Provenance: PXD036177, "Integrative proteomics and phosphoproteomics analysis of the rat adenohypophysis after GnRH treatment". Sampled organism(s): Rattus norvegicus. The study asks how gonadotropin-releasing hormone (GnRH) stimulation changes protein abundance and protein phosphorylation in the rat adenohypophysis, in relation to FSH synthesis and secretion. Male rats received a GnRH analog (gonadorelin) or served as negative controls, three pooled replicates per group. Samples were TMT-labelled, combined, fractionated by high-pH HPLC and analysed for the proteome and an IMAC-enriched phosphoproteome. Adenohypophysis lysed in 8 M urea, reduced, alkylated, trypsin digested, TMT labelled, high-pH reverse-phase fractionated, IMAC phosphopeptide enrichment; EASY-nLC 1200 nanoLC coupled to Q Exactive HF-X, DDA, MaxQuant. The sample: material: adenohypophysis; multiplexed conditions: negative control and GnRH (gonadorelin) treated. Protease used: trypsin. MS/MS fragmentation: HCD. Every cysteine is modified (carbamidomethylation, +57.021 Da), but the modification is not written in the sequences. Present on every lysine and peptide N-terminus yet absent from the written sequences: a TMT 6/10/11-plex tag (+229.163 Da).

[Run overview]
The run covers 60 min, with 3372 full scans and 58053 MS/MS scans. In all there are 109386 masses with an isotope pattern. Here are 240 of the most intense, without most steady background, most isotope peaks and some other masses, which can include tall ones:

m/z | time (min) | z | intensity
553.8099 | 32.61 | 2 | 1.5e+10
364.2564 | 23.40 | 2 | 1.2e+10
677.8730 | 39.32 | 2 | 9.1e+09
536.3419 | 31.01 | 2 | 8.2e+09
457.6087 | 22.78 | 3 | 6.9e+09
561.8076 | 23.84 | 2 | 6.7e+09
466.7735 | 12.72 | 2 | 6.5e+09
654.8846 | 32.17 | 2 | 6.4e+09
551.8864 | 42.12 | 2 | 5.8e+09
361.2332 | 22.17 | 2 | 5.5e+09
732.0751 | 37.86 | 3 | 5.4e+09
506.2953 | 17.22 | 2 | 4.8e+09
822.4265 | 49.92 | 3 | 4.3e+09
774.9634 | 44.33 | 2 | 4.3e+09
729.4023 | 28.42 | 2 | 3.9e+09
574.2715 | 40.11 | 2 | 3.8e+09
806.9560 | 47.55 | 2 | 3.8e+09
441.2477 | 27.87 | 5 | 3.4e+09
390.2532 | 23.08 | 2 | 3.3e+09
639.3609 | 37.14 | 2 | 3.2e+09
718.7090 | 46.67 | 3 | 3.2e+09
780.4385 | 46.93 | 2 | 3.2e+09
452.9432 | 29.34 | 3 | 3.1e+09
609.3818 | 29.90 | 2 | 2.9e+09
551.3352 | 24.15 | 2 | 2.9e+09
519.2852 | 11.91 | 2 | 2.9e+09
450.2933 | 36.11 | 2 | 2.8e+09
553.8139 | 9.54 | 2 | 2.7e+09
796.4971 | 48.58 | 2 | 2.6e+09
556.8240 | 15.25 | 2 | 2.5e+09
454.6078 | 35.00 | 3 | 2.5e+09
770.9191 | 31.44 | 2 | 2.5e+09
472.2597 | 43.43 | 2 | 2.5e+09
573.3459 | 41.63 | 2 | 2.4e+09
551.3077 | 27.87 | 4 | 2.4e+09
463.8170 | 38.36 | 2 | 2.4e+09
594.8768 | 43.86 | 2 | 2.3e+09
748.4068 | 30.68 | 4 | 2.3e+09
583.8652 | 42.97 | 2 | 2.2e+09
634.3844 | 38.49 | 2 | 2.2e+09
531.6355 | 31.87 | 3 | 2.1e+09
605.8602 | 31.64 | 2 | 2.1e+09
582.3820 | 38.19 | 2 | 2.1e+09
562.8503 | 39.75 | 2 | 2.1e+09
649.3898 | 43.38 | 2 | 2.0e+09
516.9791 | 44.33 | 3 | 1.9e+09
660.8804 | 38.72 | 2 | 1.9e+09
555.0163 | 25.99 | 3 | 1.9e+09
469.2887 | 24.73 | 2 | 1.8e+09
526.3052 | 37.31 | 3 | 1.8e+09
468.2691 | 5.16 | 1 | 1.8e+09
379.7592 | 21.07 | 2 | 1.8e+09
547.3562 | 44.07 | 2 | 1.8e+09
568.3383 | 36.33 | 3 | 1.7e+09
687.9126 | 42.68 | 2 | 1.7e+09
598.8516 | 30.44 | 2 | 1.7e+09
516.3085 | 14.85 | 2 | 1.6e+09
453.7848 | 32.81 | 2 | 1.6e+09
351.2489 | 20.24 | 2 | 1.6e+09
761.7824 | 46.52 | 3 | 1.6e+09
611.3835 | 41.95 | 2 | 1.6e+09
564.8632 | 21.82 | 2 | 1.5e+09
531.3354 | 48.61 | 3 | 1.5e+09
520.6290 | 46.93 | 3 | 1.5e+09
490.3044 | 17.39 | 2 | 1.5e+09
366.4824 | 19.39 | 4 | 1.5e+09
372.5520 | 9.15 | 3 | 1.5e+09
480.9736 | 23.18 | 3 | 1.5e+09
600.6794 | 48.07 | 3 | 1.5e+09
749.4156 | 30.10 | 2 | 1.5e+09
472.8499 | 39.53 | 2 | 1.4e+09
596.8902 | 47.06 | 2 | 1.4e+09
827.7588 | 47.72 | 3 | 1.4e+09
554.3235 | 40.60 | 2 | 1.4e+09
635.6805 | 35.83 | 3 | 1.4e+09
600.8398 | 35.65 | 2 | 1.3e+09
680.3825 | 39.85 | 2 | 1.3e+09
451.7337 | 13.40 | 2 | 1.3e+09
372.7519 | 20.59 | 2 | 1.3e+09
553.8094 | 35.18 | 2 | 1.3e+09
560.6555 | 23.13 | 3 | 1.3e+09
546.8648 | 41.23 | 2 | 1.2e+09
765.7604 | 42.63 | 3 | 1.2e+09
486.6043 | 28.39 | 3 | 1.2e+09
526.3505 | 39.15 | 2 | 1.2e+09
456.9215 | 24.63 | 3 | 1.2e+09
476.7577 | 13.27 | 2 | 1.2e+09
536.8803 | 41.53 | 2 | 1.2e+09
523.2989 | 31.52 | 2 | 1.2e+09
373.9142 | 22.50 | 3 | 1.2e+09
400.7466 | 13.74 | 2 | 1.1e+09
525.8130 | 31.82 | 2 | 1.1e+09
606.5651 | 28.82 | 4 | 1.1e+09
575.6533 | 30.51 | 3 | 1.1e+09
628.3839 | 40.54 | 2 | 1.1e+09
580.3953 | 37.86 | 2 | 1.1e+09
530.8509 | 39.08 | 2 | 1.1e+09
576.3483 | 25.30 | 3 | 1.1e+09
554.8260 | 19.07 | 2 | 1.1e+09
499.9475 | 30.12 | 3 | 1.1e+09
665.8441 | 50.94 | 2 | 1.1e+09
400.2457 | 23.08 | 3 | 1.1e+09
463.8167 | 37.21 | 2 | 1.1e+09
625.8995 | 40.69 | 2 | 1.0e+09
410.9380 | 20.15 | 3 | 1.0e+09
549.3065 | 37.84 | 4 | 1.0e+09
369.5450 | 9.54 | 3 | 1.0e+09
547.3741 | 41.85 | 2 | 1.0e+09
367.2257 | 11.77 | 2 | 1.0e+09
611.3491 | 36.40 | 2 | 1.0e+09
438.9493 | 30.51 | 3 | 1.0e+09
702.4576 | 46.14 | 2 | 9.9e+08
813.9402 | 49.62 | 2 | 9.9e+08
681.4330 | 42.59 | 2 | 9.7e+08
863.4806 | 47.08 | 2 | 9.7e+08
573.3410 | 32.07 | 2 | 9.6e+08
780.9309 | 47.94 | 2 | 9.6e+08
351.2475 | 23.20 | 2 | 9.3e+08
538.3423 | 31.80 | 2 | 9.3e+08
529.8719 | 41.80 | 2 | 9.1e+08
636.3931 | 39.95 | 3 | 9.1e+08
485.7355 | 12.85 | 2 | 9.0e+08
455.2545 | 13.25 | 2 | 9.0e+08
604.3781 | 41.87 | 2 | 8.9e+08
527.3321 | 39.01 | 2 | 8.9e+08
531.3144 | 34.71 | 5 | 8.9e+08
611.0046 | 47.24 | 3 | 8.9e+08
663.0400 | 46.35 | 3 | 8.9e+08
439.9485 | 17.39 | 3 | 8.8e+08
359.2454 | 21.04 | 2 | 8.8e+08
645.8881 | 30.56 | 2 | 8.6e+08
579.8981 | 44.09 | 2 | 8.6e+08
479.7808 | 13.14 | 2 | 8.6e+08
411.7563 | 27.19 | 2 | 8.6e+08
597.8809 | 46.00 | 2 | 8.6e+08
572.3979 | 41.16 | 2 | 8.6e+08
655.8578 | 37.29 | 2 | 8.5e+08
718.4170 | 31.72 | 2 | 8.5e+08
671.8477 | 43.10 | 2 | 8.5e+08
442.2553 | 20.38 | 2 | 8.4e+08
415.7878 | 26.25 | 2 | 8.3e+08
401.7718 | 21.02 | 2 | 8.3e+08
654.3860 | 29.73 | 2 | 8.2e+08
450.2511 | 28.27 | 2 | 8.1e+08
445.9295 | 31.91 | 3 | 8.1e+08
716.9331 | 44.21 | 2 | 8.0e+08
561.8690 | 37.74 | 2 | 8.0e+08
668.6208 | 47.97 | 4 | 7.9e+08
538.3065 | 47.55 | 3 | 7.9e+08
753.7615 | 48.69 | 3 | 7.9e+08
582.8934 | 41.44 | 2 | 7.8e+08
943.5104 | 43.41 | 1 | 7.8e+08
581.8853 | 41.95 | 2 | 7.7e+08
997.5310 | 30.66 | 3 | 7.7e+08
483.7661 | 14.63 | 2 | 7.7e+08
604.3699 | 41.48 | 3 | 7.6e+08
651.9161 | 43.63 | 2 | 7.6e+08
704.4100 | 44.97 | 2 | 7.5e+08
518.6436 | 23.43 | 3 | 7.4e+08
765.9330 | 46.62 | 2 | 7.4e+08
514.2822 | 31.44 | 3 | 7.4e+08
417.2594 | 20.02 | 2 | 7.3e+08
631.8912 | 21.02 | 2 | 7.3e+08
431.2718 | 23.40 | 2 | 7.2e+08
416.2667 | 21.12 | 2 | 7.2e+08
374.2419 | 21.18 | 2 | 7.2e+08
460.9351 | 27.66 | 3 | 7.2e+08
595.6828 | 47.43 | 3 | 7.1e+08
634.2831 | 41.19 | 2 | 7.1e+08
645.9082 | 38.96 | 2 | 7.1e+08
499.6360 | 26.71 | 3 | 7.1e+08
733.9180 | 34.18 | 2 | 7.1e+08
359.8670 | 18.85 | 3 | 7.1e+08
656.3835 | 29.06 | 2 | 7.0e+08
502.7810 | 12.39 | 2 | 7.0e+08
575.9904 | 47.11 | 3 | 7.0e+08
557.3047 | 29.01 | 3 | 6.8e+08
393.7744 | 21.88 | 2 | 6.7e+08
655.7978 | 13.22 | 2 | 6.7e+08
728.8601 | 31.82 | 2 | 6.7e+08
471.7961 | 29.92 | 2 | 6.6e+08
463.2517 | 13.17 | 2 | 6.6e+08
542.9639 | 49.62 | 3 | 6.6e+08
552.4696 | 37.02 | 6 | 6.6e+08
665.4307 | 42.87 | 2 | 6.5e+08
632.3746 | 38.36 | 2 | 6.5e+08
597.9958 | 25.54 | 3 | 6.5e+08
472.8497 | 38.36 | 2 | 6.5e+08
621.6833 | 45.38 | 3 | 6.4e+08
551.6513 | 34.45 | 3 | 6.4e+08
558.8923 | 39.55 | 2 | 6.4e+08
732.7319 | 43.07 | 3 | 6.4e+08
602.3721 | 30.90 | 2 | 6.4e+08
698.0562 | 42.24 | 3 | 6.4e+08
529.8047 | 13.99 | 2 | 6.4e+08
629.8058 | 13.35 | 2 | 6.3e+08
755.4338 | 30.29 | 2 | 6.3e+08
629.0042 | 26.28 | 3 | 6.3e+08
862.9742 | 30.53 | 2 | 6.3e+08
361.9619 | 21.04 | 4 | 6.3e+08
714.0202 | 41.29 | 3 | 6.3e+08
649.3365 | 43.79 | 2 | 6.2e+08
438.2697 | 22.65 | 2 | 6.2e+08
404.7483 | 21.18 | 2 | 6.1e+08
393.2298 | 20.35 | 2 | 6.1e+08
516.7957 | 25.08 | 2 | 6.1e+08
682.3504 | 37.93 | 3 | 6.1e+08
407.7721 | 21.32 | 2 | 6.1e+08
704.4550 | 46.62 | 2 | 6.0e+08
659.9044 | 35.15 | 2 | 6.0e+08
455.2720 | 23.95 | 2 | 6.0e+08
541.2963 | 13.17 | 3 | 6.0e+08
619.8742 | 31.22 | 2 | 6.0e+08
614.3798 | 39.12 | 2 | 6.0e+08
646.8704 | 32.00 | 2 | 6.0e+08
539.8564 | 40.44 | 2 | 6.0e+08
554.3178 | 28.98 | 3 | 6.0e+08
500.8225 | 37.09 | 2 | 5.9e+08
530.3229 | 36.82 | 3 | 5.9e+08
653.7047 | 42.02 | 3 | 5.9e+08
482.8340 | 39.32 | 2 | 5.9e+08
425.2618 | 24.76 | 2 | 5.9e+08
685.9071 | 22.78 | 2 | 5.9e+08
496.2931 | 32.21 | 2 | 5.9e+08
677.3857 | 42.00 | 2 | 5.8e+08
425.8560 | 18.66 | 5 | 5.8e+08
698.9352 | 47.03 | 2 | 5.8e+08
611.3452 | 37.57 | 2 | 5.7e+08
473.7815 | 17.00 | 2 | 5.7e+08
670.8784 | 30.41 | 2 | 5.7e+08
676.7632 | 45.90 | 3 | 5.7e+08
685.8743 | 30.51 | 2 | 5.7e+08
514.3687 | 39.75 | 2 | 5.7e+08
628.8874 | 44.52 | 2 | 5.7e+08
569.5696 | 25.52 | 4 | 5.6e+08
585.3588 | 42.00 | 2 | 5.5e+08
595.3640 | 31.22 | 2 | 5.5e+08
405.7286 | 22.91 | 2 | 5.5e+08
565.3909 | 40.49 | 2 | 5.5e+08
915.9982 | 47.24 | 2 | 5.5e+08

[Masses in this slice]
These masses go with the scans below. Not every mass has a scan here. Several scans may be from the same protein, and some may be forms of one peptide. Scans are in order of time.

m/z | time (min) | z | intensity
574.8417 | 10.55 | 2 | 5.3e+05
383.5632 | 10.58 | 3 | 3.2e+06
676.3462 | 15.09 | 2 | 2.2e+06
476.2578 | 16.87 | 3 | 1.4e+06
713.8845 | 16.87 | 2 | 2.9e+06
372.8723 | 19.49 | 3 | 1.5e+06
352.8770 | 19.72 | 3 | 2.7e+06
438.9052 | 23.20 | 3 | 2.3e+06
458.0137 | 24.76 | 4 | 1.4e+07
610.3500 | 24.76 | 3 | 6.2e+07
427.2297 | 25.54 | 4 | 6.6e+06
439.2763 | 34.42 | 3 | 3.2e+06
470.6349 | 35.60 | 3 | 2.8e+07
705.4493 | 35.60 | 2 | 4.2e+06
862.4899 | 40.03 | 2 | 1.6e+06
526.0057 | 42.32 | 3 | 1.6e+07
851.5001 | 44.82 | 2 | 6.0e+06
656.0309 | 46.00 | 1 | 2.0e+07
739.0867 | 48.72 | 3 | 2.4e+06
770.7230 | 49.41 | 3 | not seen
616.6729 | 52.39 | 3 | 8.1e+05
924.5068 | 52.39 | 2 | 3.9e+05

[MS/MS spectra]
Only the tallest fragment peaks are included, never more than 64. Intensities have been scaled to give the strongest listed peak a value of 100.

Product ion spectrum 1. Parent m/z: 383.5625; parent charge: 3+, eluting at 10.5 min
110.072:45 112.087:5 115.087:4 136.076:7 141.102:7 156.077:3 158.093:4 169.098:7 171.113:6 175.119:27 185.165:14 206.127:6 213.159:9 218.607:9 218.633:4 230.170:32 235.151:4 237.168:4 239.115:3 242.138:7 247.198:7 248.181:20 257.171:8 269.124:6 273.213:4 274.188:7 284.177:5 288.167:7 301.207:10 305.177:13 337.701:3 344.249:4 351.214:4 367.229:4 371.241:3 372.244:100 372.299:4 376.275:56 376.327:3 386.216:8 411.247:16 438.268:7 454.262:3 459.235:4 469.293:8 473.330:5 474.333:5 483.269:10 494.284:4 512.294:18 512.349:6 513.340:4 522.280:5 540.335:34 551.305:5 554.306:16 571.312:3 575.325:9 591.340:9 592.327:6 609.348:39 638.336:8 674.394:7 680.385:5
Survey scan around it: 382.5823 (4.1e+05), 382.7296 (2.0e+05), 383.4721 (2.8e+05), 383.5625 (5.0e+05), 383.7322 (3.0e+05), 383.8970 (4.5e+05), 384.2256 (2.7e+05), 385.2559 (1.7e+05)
Ions assigned: 110.072 (imm H), 112.087 (imm R-17), 141.102 (int. AP-28), 158.093 (y1-17), 169.098 (int. AP), 175.119 (y1), 206.127 (y3(2+)), 230.170 (intact tag), 239.115 (int. TH), 273.213 (a1), 274.188 (y2), 301.207 (b1), 305.177 (y5(2+)), 344.249 (a2), 372.244 (b2), 411.247 (y3), 469.293 (b3), 494.284 (y4-18), 512.294 (y4), 540.335 (b4), 591.340 (y5-18), 609.348 (y5), 680.385 (y6)
Peptide call: AAPAPTHVR
Est. probability: 99%

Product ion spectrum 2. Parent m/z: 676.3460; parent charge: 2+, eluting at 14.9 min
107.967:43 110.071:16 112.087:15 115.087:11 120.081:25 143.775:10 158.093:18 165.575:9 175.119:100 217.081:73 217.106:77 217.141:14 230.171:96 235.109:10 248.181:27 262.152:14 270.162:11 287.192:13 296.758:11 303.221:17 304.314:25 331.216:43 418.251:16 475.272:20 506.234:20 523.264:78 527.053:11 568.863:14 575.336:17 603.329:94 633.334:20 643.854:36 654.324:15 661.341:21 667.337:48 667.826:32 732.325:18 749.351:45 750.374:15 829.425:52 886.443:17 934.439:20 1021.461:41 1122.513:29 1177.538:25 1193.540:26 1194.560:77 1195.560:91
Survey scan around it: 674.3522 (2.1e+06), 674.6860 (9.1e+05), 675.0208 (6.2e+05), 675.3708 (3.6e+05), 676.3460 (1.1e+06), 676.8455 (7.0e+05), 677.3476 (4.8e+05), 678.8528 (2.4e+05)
Ions assigned: 112.087 (imm R-17), 120.081 (imm F), 158.093 (y1-17), 175.119 (y1), 230.171 (intact tag), 235.109 (int. SF), 303.221 (a1), 331.216 (b1), 418.251 (b2), 475.272 (b3), 506.234 (y5-17), 523.264 (y5), 575.336 (a4), 603.329 (b4), 667.337 (prec-18(2+)), 667.826 (prec-17(2+)), 732.325 (y7-17), 749.351 (y7), 829.425 (b6), 886.443 (b7), 934.439 (y9), 1021.461 (y10)
Peptide call: TSGQPEGGSFR
Est. probability: 99%

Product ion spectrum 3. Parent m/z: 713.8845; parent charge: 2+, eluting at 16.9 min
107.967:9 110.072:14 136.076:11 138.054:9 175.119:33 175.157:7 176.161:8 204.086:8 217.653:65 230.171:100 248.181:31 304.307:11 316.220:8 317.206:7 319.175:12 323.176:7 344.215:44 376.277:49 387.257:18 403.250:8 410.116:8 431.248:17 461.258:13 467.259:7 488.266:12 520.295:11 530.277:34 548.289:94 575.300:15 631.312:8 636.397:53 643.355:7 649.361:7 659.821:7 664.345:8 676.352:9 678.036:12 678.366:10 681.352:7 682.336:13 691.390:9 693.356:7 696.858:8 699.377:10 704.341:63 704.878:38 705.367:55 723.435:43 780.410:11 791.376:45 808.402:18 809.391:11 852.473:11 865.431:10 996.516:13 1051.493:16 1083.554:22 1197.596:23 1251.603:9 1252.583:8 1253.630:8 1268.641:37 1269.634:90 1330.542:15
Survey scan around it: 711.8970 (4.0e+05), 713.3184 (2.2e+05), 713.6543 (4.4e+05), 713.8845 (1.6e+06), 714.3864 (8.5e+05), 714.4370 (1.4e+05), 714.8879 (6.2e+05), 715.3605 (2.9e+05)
Ions assigned: 136.076 (imm Y), 230.171 (intact tag), 316.220 (a1), 344.215 (b1), 376.277 (y1), 403.250 (a2), 431.248 (b2), 488.266 (b3), 575.300 (b4), 636.397 (y3), 676.352 (a5), 704.341 (b5), 704.878 (prec-18(2+)), 705.367 (prec-17(2+)), 723.435 (y4), 791.376 (b6), 852.473 (y5), 996.516 (y7), 1051.493 (b8), 1083.554 (y8)
Peptide call: NSGSESPYK
Est. probability: 99%

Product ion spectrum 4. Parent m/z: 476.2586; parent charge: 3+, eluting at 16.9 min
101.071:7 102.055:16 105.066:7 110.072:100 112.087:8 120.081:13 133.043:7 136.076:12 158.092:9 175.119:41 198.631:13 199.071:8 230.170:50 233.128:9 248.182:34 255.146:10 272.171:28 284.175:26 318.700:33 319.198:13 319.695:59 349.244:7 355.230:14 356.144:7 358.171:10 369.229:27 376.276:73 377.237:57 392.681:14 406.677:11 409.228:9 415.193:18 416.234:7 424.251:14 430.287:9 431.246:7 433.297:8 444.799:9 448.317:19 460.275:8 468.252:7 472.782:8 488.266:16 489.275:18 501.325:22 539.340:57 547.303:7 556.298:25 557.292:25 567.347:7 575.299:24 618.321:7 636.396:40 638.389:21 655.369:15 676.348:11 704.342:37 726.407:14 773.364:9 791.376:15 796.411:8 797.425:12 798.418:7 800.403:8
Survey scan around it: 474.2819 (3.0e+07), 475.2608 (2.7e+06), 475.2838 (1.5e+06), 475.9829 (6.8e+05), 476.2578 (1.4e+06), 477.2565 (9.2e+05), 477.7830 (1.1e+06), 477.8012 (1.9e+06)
Same neutral mass as scan 3, in a different charge state and at about the same time. Recurring here: that scan's b2, b3, b4, b5, b6, y1 and y3.
Ions assigned: 102.055 (imm E), 136.076 (imm Y), 230.170 (intact tag), 318.700 (y3(2+)), 376.276 (y1), 431.246 (b2), 460.275 (a3), 488.266 (b3), 539.340 (y2), 547.303 (a4), 557.292 (b4-18), 575.299 (b4), 636.396 (y3), 676.348 (a5), 704.342 (b5), 773.364 (b6-18), 791.376 (b6)
Peptide call: NSGSESPYK
Est. probability: 99%

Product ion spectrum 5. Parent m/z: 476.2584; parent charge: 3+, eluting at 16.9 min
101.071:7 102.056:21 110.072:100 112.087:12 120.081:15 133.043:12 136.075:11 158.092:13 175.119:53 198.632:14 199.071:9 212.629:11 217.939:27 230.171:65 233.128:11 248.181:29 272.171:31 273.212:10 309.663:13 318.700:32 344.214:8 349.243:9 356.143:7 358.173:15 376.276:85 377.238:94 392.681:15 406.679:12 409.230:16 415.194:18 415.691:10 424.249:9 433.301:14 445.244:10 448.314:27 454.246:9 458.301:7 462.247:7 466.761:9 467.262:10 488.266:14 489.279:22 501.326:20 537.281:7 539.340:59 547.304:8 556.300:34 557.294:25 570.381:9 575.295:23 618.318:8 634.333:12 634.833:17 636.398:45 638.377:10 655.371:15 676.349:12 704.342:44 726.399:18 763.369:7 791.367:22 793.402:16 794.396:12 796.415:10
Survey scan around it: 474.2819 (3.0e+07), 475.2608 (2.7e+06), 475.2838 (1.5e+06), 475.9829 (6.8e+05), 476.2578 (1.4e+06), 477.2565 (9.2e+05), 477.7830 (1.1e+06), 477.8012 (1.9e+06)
Same precursor as scan 4 and at about the same time. Recurring here: scan 4's b3, b4, b5, b6, y1, y2, y3 and y3(2+).
Ions assigned: 102.056 (imm E), 136.075 (imm Y), 230.171 (intact tag), 318.700 (y3(2+)), 344.214 (b1), 376.276 (y1), 488.266 (b3), 539.340 (y2), 547.304 (a4), 557.294 (b4-18), 575.295 (b4), 636.398 (y3), 676.349 (a5), 704.342 (b5), 791.367 (b6)
Peptide call: NSGSESPYK
Est. probability: 99%

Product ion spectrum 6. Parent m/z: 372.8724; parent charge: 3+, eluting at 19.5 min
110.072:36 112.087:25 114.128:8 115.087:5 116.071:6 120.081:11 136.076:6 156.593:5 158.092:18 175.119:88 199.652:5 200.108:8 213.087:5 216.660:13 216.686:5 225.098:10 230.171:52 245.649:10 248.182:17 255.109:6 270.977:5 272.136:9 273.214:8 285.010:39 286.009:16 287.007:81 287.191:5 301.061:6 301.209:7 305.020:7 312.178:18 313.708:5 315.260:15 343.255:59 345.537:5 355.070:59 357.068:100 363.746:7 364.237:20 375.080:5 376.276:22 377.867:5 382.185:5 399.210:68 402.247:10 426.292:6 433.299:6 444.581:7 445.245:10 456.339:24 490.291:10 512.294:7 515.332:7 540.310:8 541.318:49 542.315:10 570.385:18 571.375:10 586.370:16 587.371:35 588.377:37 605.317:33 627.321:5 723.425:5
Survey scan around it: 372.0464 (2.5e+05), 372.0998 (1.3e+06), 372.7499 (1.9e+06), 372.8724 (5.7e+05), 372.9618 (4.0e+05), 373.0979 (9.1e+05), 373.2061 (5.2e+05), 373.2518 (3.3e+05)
Ions assigned: 110.072 (imm H), 112.087 (imm R-17), 156.593 (y2(2+)), 158.092 (y1-17), 175.119 (y1), 200.108 (y3(2+)), 230.171 (intact tag), 312.178 (y2), 315.260 (a1), 343.255 (b1), 382.185 (y3-17), 399.210 (y3), 426.292 (b2-64), 490.291 (b2), 512.294 (y4), 541.318 (b3-64), 605.317 (b3), 627.321 (y5)
Peptide call: LM(ox)DLSHR
Est. probability: 99%

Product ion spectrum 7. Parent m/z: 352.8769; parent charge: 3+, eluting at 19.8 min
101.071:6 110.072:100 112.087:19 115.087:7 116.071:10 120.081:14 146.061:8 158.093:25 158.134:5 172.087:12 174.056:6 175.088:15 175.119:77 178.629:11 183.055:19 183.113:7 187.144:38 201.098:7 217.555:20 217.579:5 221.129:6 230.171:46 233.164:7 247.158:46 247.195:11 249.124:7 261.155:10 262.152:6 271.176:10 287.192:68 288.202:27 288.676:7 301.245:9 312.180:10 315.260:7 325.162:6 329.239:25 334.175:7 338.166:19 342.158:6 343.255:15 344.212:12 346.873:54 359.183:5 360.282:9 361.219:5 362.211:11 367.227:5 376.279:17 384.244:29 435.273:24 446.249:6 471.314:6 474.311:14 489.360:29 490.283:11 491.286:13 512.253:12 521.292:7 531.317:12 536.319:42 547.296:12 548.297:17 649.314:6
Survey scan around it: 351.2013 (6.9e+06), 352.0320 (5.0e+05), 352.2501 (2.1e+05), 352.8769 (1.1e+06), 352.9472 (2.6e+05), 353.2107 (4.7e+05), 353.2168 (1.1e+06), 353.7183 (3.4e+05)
Ions assigned: 110.072 (imm H), 112.087 (imm R-17), 120.081 (imm F), 158.093 (y1-17), 175.119 (y1), 221.129 (int. TF-28), 230.171 (intact tag), 249.124 (int. TF), 261.155 (b3(2+)), 271.176 (y2-17), 287.192 (b1), 288.202 (y2), 346.873 (prec-18(3+)), 384.244 (b2), 435.273 (y3), 536.319 (y4)
Peptide call: GPHTFLR
Est. probability: 99%

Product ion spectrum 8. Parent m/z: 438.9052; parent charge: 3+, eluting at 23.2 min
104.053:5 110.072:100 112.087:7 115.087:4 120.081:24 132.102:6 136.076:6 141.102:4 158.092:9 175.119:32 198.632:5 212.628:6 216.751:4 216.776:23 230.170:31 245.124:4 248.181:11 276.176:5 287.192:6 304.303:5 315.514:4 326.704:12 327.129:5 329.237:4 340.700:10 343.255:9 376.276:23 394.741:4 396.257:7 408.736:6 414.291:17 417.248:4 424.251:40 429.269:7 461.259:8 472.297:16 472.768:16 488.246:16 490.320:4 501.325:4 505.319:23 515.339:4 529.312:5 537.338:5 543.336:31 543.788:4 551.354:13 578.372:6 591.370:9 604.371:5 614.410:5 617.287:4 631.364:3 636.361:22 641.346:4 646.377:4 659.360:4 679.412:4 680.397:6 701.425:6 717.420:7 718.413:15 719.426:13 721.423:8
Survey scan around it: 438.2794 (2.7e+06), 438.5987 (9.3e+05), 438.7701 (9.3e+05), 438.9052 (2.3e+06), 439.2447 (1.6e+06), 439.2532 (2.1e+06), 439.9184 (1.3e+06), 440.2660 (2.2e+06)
Ions assigned: 110.072 (imm H), 112.087 (imm R-17), 120.081 (imm F), 158.092 (y1-17), 175.119 (y1), 230.170 (intact tag), 276.176 (b3(2+)), 343.255 (b1), 414.291 (b2), 488.246 (y4), 551.354 (b3), 617.287 (y5), 680.397 (b4-18)
Peptide call: LAHFEPSQ(deam)R
Est. probability: 95%

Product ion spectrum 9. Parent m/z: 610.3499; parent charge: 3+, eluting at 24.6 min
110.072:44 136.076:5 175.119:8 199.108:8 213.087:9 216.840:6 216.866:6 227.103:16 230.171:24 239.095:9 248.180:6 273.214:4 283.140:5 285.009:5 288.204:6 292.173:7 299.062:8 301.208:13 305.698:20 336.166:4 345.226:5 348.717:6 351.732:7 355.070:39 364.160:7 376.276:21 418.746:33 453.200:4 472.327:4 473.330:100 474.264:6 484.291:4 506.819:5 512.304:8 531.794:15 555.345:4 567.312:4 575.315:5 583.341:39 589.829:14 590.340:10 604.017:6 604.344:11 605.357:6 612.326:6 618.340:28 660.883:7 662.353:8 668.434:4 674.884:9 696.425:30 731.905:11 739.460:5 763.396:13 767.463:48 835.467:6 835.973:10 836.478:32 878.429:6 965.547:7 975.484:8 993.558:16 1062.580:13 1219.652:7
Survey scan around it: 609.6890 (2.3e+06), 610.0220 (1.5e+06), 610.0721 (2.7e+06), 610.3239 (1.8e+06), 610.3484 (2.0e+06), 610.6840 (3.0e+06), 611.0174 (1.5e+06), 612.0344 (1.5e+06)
Ions assigned: 110.072 (imm H), 199.108 (int. PE-28), 227.103 (int. PE), 230.171 (intact tag), 273.214 (a1), 283.140 (int. PNA), 301.208 (b1), 305.698 (y3(2+)), 364.160 (int. PEH), 376.276 (y1), 418.746 (y5(2+)), 453.200 (int. PEPE), 473.330 (y2), 474.264 (y6-18(2+)), 512.304 (b3), 531.794 (y7(2+)), 555.345 (a4), 567.312 (y8(2+)), 583.341 (b4), 604.344 (prec-18(3+)), 668.434 (a5), 696.425 (b5), 767.463 (b6), 836.478 (y5), 993.558 (b8), 1062.580 (y7), 1219.652 (b10)
Peptide call: APNALAPEPEHPK
Est. probability: 99%

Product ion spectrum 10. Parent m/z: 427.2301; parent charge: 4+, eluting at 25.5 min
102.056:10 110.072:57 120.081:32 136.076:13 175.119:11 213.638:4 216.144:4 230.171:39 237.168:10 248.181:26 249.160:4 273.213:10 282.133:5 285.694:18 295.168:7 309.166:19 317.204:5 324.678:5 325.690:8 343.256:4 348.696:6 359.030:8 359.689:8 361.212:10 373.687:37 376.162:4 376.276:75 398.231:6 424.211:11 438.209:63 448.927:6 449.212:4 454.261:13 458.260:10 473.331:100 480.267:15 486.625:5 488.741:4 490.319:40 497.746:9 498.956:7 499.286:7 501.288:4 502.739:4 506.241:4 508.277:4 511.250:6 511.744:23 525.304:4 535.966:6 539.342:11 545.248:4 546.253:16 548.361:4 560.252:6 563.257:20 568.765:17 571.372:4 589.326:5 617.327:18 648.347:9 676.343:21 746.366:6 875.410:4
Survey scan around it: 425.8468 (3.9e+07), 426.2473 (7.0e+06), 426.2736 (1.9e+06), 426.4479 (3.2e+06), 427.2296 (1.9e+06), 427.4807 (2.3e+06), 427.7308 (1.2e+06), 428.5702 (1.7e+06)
Ions assigned: 102.056 (imm E), 110.072 (imm H), 120.081 (imm F), 136.076 (imm Y), 230.171 (intact tag), 237.168 (y2(2+)), 285.694 (y3(2+)), 309.166 (b3(2+)), 317.204 (b1), 373.687 (b4(2+)), 376.276 (y1), 438.209 (b5(2+)), 473.331 (y2), 480.267 (b2), 502.739 (b6-18(2+)), 511.744 (b6(2+)), 560.252 (b7-17(2+)), 568.765 (b7(2+)), 589.326 (a3), 617.327 (b3), 746.366 (b4), 875.410 (b5)
Peptide call: SYHEEFNPPK
Est. probability: 99%

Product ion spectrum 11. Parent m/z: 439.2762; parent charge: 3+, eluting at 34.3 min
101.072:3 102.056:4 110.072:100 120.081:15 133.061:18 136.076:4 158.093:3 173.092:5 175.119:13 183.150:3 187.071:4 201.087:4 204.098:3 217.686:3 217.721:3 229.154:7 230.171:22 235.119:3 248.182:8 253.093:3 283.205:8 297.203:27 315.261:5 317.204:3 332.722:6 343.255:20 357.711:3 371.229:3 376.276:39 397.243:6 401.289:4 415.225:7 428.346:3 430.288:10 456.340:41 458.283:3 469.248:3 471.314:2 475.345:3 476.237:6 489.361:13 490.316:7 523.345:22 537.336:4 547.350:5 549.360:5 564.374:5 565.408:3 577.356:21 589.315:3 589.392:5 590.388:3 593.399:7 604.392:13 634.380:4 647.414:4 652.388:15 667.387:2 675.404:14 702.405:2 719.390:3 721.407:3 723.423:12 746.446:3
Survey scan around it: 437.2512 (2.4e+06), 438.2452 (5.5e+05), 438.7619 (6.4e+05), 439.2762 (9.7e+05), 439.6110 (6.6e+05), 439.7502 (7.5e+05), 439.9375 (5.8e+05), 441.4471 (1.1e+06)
Ions assigned: 102.056 (imm E), 110.072 (imm H), 120.081 (imm F), 173.092 (int. AE-28), 201.087 (int. AE), 230.171 (intact tag), 297.203 (b3(2+)), 315.261 (a1), 332.722 (b4(2+)), 343.255 (b1), 376.276 (y1), 397.243 (b5(2+)), 428.346 (a2), 456.340 (b2), 523.345 (y2), 565.408 (a3), 593.399 (b3), 634.380 (y3-18), 652.388 (y3), 723.423 (y4)
Peptide call: LLHAEFK
Est. probability: 99%

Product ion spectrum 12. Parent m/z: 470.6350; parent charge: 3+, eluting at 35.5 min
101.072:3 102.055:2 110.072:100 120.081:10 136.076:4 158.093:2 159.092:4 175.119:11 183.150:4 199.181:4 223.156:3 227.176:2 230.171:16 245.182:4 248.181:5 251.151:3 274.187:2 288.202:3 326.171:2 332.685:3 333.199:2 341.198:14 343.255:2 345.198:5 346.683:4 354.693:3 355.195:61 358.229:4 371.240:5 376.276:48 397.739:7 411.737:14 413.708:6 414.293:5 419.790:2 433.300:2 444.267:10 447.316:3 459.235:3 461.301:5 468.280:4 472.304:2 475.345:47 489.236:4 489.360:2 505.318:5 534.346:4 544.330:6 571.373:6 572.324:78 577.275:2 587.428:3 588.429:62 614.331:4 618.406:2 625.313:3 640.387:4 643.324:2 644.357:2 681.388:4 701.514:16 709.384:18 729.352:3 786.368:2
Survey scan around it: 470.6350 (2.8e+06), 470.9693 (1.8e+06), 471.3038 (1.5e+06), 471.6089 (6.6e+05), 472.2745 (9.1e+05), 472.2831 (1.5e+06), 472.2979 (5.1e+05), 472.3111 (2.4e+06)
Ions assigned: 101.072 (imm Q), 110.072 (imm H), 199.181 (int. LL-28), 223.156 (int. HL-28), 227.176 (int. LL), 230.171 (intact tag), 251.151 (int. HL), 345.198 (b1), 346.683 (b4-17(2+)), 355.195 (b4(2+)), 376.276 (y1), 411.737 (b5(2+)), 419.790 (y5(2+)), 444.267 (b2), 468.280 (b6(2+)), 475.345 (y2), 544.330 (a3), 572.324 (b3), 588.429 (y3), 681.388 (a4), 701.514 (y4), 709.384 (b4)
Peptide call: DVQHLLVK
Est. probability: 99%

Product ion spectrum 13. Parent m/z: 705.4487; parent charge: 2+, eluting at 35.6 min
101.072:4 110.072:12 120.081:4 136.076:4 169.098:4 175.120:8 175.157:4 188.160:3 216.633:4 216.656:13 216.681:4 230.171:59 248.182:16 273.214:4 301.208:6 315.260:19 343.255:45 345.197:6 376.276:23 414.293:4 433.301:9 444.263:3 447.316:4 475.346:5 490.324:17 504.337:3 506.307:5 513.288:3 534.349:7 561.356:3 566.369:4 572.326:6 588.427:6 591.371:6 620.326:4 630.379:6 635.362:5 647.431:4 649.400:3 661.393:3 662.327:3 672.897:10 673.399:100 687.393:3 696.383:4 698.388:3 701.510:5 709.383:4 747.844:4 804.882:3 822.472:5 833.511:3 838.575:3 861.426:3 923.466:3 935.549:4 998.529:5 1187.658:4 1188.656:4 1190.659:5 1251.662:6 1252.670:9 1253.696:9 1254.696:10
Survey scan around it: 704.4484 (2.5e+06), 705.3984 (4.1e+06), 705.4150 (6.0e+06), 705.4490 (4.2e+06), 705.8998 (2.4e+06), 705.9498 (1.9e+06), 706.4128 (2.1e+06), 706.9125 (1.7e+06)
The same neutral mass as scan 12, in a different charge state and at about the same time. Recurring here: that scan's b1, b2, b3, b4, y1, y2, y3 and y4.
Ions assigned: 101.072 (imm Q), 110.072 (imm H), 230.171 (intact tag), 345.197 (b1), 376.276 (y1), 444.263 (b2), 475.346 (y2), 572.326 (b3), 588.427 (y3), 701.510 (y4), 709.383 (b4), 822.472 (b5), 838.575 (y5), 935.549 (b6)
Peptide call: DVQHLLVK
Est. probability: 90%

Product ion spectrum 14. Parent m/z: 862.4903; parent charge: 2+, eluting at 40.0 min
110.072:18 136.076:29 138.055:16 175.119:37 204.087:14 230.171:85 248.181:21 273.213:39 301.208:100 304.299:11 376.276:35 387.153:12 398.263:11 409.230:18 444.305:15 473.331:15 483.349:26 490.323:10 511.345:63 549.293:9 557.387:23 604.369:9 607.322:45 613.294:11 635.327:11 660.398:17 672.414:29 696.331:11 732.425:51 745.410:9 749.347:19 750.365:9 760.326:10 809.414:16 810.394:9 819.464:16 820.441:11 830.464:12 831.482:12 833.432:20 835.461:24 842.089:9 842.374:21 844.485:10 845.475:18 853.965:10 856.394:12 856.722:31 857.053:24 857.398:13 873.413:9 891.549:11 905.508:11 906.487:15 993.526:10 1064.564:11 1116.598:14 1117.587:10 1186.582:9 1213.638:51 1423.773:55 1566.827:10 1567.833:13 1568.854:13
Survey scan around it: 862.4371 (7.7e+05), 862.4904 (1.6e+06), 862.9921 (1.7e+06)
Ions assigned: 175.119 (y1), 230.171 (intact tag), 273.213 (a1), 301.208 (b1), 398.263 (b2), 483.349 (a3), 511.345 (b3), 607.322 (y11(2+)), 833.432 (y7), 891.549 (b7), 1213.638 (y11), 1423.773 (y13)
Peptide call: APLPPSVPSQFQAR
Est. probability: 90%

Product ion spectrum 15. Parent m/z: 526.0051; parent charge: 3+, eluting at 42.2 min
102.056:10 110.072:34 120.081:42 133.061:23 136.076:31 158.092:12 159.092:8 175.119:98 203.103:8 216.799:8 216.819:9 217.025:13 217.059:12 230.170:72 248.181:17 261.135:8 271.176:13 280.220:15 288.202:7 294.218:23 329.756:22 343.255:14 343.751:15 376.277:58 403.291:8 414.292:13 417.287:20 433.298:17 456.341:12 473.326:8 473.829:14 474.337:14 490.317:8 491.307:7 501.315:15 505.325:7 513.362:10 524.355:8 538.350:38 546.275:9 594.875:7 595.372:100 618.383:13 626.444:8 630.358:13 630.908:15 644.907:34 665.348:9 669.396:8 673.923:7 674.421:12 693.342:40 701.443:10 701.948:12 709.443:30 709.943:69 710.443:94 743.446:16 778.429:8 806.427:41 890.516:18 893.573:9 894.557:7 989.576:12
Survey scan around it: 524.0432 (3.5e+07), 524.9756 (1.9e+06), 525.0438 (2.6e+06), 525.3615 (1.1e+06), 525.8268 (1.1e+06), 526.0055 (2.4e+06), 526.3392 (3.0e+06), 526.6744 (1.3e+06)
Ions assigned: 102.056 (imm E), 120.081 (imm F), 158.092 (y1-17), 175.119 (y1), 230.170 (intact tag), 271.176 (y2-17), 288.202 (y2), 294.218 (b1(2+)), 343.751 (b2(2+)), 417.287 (b3(2+)), 473.829 (b4(2+)), 501.315 (y4), 538.350 (b5(2+)), 595.372 (b6(2+)), 630.358 (y5), 644.907 (b7(2+)), 701.443 (b8(2+)), 701.948 (b8(2+) M+1), 743.446 (y6), 890.516 (y7), 989.576 (y8)
Peptide call: KVFLENVIR
Est. probability: 99%

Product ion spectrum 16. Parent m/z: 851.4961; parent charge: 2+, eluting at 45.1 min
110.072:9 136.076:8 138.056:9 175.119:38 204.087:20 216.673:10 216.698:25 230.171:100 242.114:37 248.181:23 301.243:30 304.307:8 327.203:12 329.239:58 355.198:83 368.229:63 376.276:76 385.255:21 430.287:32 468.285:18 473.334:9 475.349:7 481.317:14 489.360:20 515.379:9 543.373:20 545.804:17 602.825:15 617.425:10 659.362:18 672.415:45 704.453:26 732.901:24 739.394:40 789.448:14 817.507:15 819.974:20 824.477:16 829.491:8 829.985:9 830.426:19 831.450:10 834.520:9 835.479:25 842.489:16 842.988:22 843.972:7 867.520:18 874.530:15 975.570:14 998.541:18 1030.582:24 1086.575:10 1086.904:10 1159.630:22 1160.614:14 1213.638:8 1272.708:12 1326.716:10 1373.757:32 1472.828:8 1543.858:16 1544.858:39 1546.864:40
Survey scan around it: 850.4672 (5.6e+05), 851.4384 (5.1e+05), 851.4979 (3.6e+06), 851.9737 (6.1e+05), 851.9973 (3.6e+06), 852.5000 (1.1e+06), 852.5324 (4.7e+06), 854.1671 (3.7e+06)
Ions assigned: 136.076 (imm Y), 230.171 (intact tag), 301.243 (a1), 329.239 (b1), 376.276 (y1), 430.287 (b2), 489.360 (y2), 515.379 (a3), 543.373 (b3), 617.425 (y3), 672.415 (b4), 704.453 (y4), 835.479 (b5), 842.489 (prec-18(2+)), 842.988 (prec-17(2+)), 867.520 (y5), 998.541 (b6), 1030.582 (y6), 1159.630 (y7), 1213.638 (b8), 1272.708 (y8), 1326.716 (b9), 1373.757 (y9)
Peptide call: VTIEYYSQLK
Est. probability: 99%

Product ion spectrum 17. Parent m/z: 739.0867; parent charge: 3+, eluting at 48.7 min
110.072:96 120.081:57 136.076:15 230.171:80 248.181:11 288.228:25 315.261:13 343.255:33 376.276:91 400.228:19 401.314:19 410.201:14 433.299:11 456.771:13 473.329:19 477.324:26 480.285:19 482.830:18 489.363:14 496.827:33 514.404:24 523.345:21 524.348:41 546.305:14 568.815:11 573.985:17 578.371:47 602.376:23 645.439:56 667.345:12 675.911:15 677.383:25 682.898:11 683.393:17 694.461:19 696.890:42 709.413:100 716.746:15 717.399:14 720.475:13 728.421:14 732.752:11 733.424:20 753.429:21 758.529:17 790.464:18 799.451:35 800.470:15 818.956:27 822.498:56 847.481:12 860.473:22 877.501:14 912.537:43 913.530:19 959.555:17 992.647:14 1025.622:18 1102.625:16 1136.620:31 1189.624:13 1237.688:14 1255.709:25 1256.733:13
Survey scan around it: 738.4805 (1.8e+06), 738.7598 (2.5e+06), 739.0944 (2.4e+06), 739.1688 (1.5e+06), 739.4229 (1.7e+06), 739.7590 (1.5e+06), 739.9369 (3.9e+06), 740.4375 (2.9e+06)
Ions assigned: 110.072 (imm H), 230.171 (intact tag), 376.276 (y1), 477.324 (y2), 480.285 (y6(2+)), 578.371 (y3), 696.890 (b10(2+)), 709.413 (y4), 728.421 (b4), 732.752 (prec-18(3+)), 753.429 (b11(2+)), 799.451 (b5), 800.470 (y12(2+)), 818.956 (b12(2+)), 822.498 (y5), 860.473 (b13-18(2+)), 912.537 (b6), 959.555 (y6), 1025.622 (b7), 1255.709 (b9)
Peptide call: QQEIALITEHLMTTK with an M+1 precursor
Est. probability: 90%

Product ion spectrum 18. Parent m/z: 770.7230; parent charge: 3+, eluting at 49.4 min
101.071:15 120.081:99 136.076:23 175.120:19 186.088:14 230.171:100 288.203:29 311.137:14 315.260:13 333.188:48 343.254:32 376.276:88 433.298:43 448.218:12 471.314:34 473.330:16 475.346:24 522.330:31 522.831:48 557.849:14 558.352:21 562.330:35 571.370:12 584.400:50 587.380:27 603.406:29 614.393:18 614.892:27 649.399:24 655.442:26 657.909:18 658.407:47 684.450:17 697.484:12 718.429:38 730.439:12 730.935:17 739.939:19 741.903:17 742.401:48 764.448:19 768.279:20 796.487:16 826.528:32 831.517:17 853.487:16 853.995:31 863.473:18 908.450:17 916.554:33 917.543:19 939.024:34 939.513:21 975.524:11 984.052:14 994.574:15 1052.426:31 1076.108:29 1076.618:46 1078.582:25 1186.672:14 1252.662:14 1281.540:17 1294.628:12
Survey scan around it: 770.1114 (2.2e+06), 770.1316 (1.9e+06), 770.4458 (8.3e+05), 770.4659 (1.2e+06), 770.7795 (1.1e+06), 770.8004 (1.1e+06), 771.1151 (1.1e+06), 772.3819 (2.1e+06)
Ions assigned: 101.071 (imm Q), 120.081 (imm F), 175.120 (y1), 230.171 (intact tag), 333.188 (y3), 448.218 (y4), 471.314 (b3), 584.400 (b4), 655.442 (b5), 768.279 (y6), 916.554 (b7), 1052.426 (y9), 1281.540 (y11)
Peptide call: GALLANFLTQGQVCCN(deam)GTR
Est. probability: 99%

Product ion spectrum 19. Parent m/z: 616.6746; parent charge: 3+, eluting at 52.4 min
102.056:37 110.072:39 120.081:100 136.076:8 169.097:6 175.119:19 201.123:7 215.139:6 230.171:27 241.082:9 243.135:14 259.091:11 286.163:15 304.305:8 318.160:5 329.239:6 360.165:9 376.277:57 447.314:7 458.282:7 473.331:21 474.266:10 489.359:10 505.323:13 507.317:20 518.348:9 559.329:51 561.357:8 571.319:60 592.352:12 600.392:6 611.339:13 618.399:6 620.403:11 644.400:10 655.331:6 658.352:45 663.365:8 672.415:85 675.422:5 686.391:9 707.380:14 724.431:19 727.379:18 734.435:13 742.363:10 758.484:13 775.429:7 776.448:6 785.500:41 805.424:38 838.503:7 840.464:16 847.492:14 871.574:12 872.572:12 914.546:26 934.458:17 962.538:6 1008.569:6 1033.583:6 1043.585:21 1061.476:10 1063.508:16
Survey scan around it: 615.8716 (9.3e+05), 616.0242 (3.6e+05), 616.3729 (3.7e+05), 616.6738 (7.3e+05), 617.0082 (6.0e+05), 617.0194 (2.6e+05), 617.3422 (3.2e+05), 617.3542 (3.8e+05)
Ions assigned: 102.056 (imm E), 120.081 (imm F), 169.097 (int. PA), 175.119 (y1), 215.139 (int. EL-28), 230.171 (intact tag), 241.082 (int. EE-18), 243.135 (int. EL), 259.091 (int. EE), 286.163 (y5(2+)), 329.239 (b1), 474.266 (y4), 559.329 (b3), 571.319 (y5), 658.352 (y6), 672.415 (b4), 785.500 (b5), 805.424 (y7), 914.546 (b6), 934.458 (y8), 1043.585 (b7), 1063.508 (y9)
Peptide call: VTELLEEFSPAVER
Est. probability: 90%

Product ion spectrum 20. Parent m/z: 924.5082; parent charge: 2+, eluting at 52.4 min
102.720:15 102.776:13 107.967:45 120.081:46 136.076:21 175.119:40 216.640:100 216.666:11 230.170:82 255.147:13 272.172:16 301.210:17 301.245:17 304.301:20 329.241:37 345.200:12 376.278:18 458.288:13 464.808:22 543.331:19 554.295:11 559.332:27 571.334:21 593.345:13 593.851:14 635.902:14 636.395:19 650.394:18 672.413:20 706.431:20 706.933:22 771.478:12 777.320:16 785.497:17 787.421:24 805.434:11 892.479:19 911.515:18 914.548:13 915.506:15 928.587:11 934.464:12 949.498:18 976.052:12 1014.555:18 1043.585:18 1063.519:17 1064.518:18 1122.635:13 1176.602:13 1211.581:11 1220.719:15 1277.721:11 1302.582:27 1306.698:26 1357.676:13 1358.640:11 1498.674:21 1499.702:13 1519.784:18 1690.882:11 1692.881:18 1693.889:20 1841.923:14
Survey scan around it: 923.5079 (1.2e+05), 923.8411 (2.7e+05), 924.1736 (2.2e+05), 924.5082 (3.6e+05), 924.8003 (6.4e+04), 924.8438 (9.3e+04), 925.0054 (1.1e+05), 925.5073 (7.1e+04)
The same neutral mass as scan 19, in a different charge state and at about the same time. The peaks in common include that scan's b4, b5, b6, b7, y1, y7, y8 and y9.
Ions assigned: 120.081 (imm F), 175.119 (y1), 230.170 (intact tag), 301.245 (a1), 329.241 (b1), 554.295 (y5-17), 559.332 (b3), 571.334 (y5), 672.413 (b4), 785.497 (b5), 787.421 (y7-18), 805.434 (y7), 914.548 (b6), 915.506 (prec-18(2+)), 934.464 (y8), 1043.585 (b7), 1063.519 (y9), 1064.518 (y9 M+1), 1176.602 (y10), 1519.784 (y13)
Peptide call: VTELLEEFSPAVER
Est. probability: 90%

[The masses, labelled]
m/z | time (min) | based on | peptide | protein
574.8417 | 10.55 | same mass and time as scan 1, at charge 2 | AAPAPTHVR | Vgf
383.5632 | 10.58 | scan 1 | AAPAPTHVR | Vgf
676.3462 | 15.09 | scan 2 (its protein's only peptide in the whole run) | TSGQPEGGSFR | Armc5 (rests on one peptide)
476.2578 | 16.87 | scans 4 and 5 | NSGSESPYK | Scaper
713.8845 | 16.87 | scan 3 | NSGSESPYK | Scaper
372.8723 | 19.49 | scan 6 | LM(ox)DLSHR | Nup54
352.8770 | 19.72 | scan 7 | GPHTFLR | Pcsk6
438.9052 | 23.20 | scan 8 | LAHFEPSQ(deam)R | Dhx9
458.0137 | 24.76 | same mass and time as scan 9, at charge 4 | APNALAPEPEHPK | Ak2
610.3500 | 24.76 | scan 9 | APNALAPEPEHPK | Ak2
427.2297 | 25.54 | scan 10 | SYHEEFNPPK | Ak2
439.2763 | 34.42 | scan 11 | LLHAEFK | Scaper
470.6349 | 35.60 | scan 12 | DVQHLLVK | Pcsk6
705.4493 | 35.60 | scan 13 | DVQHLLVK | Pcsk6
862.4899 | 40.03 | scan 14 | APLPPSVPSQFQAR | Vgf
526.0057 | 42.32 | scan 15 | KVFLENVIR | H4c2
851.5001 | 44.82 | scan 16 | VTIEYYSQLK | Aldh9a1
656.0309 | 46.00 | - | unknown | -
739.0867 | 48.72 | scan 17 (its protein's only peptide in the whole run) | QQEIALITEHLMTTK with an M+1 precursor | Rif1 (rests on one peptide)
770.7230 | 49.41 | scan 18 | GALLANFLTQGQVCCN(deam)GTR | Aldh9a1
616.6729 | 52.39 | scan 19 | VTELLEEFSPAVER | Poli
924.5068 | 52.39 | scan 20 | VTELLEEFSPAVER | Poli

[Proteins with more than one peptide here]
- Scans 1 and 14: 2 peptides of Neurosecretory protein VGF (Vgf, P20156). These scans cover residues 224-237 and 500-508 of its 617 residues.
- Scans 3, 4, 5 and 11: 2 peptides of S-phase cyclin A-associated protein in the ER (Scaper, A0ABK0M1U7). These scans cover residues 591-597 and 887-895 of its 1392 residues.
- Scans 7, 12 and 13: 2 peptides of Proprotein convertase subtilisin/kexin type 6 (Pcsk6, Q63415). These scans cover residues 107-113 and 425-432 of its 937 residues.
- Scans 9 and 10: 2 peptides of Adenylate kinase 2, mitochondrial (Ak2, A6ISG8). These scans cover residues 2-14 and 151-160 of its 239 residues.
- Scans 16 and 18: 2 peptides of 4-trimethylaminobutyraldehyde dehydrogenase (Aldh9a1, Q9JLJ3). These scans cover residues 275-293 and 472-481 of its 494 residues.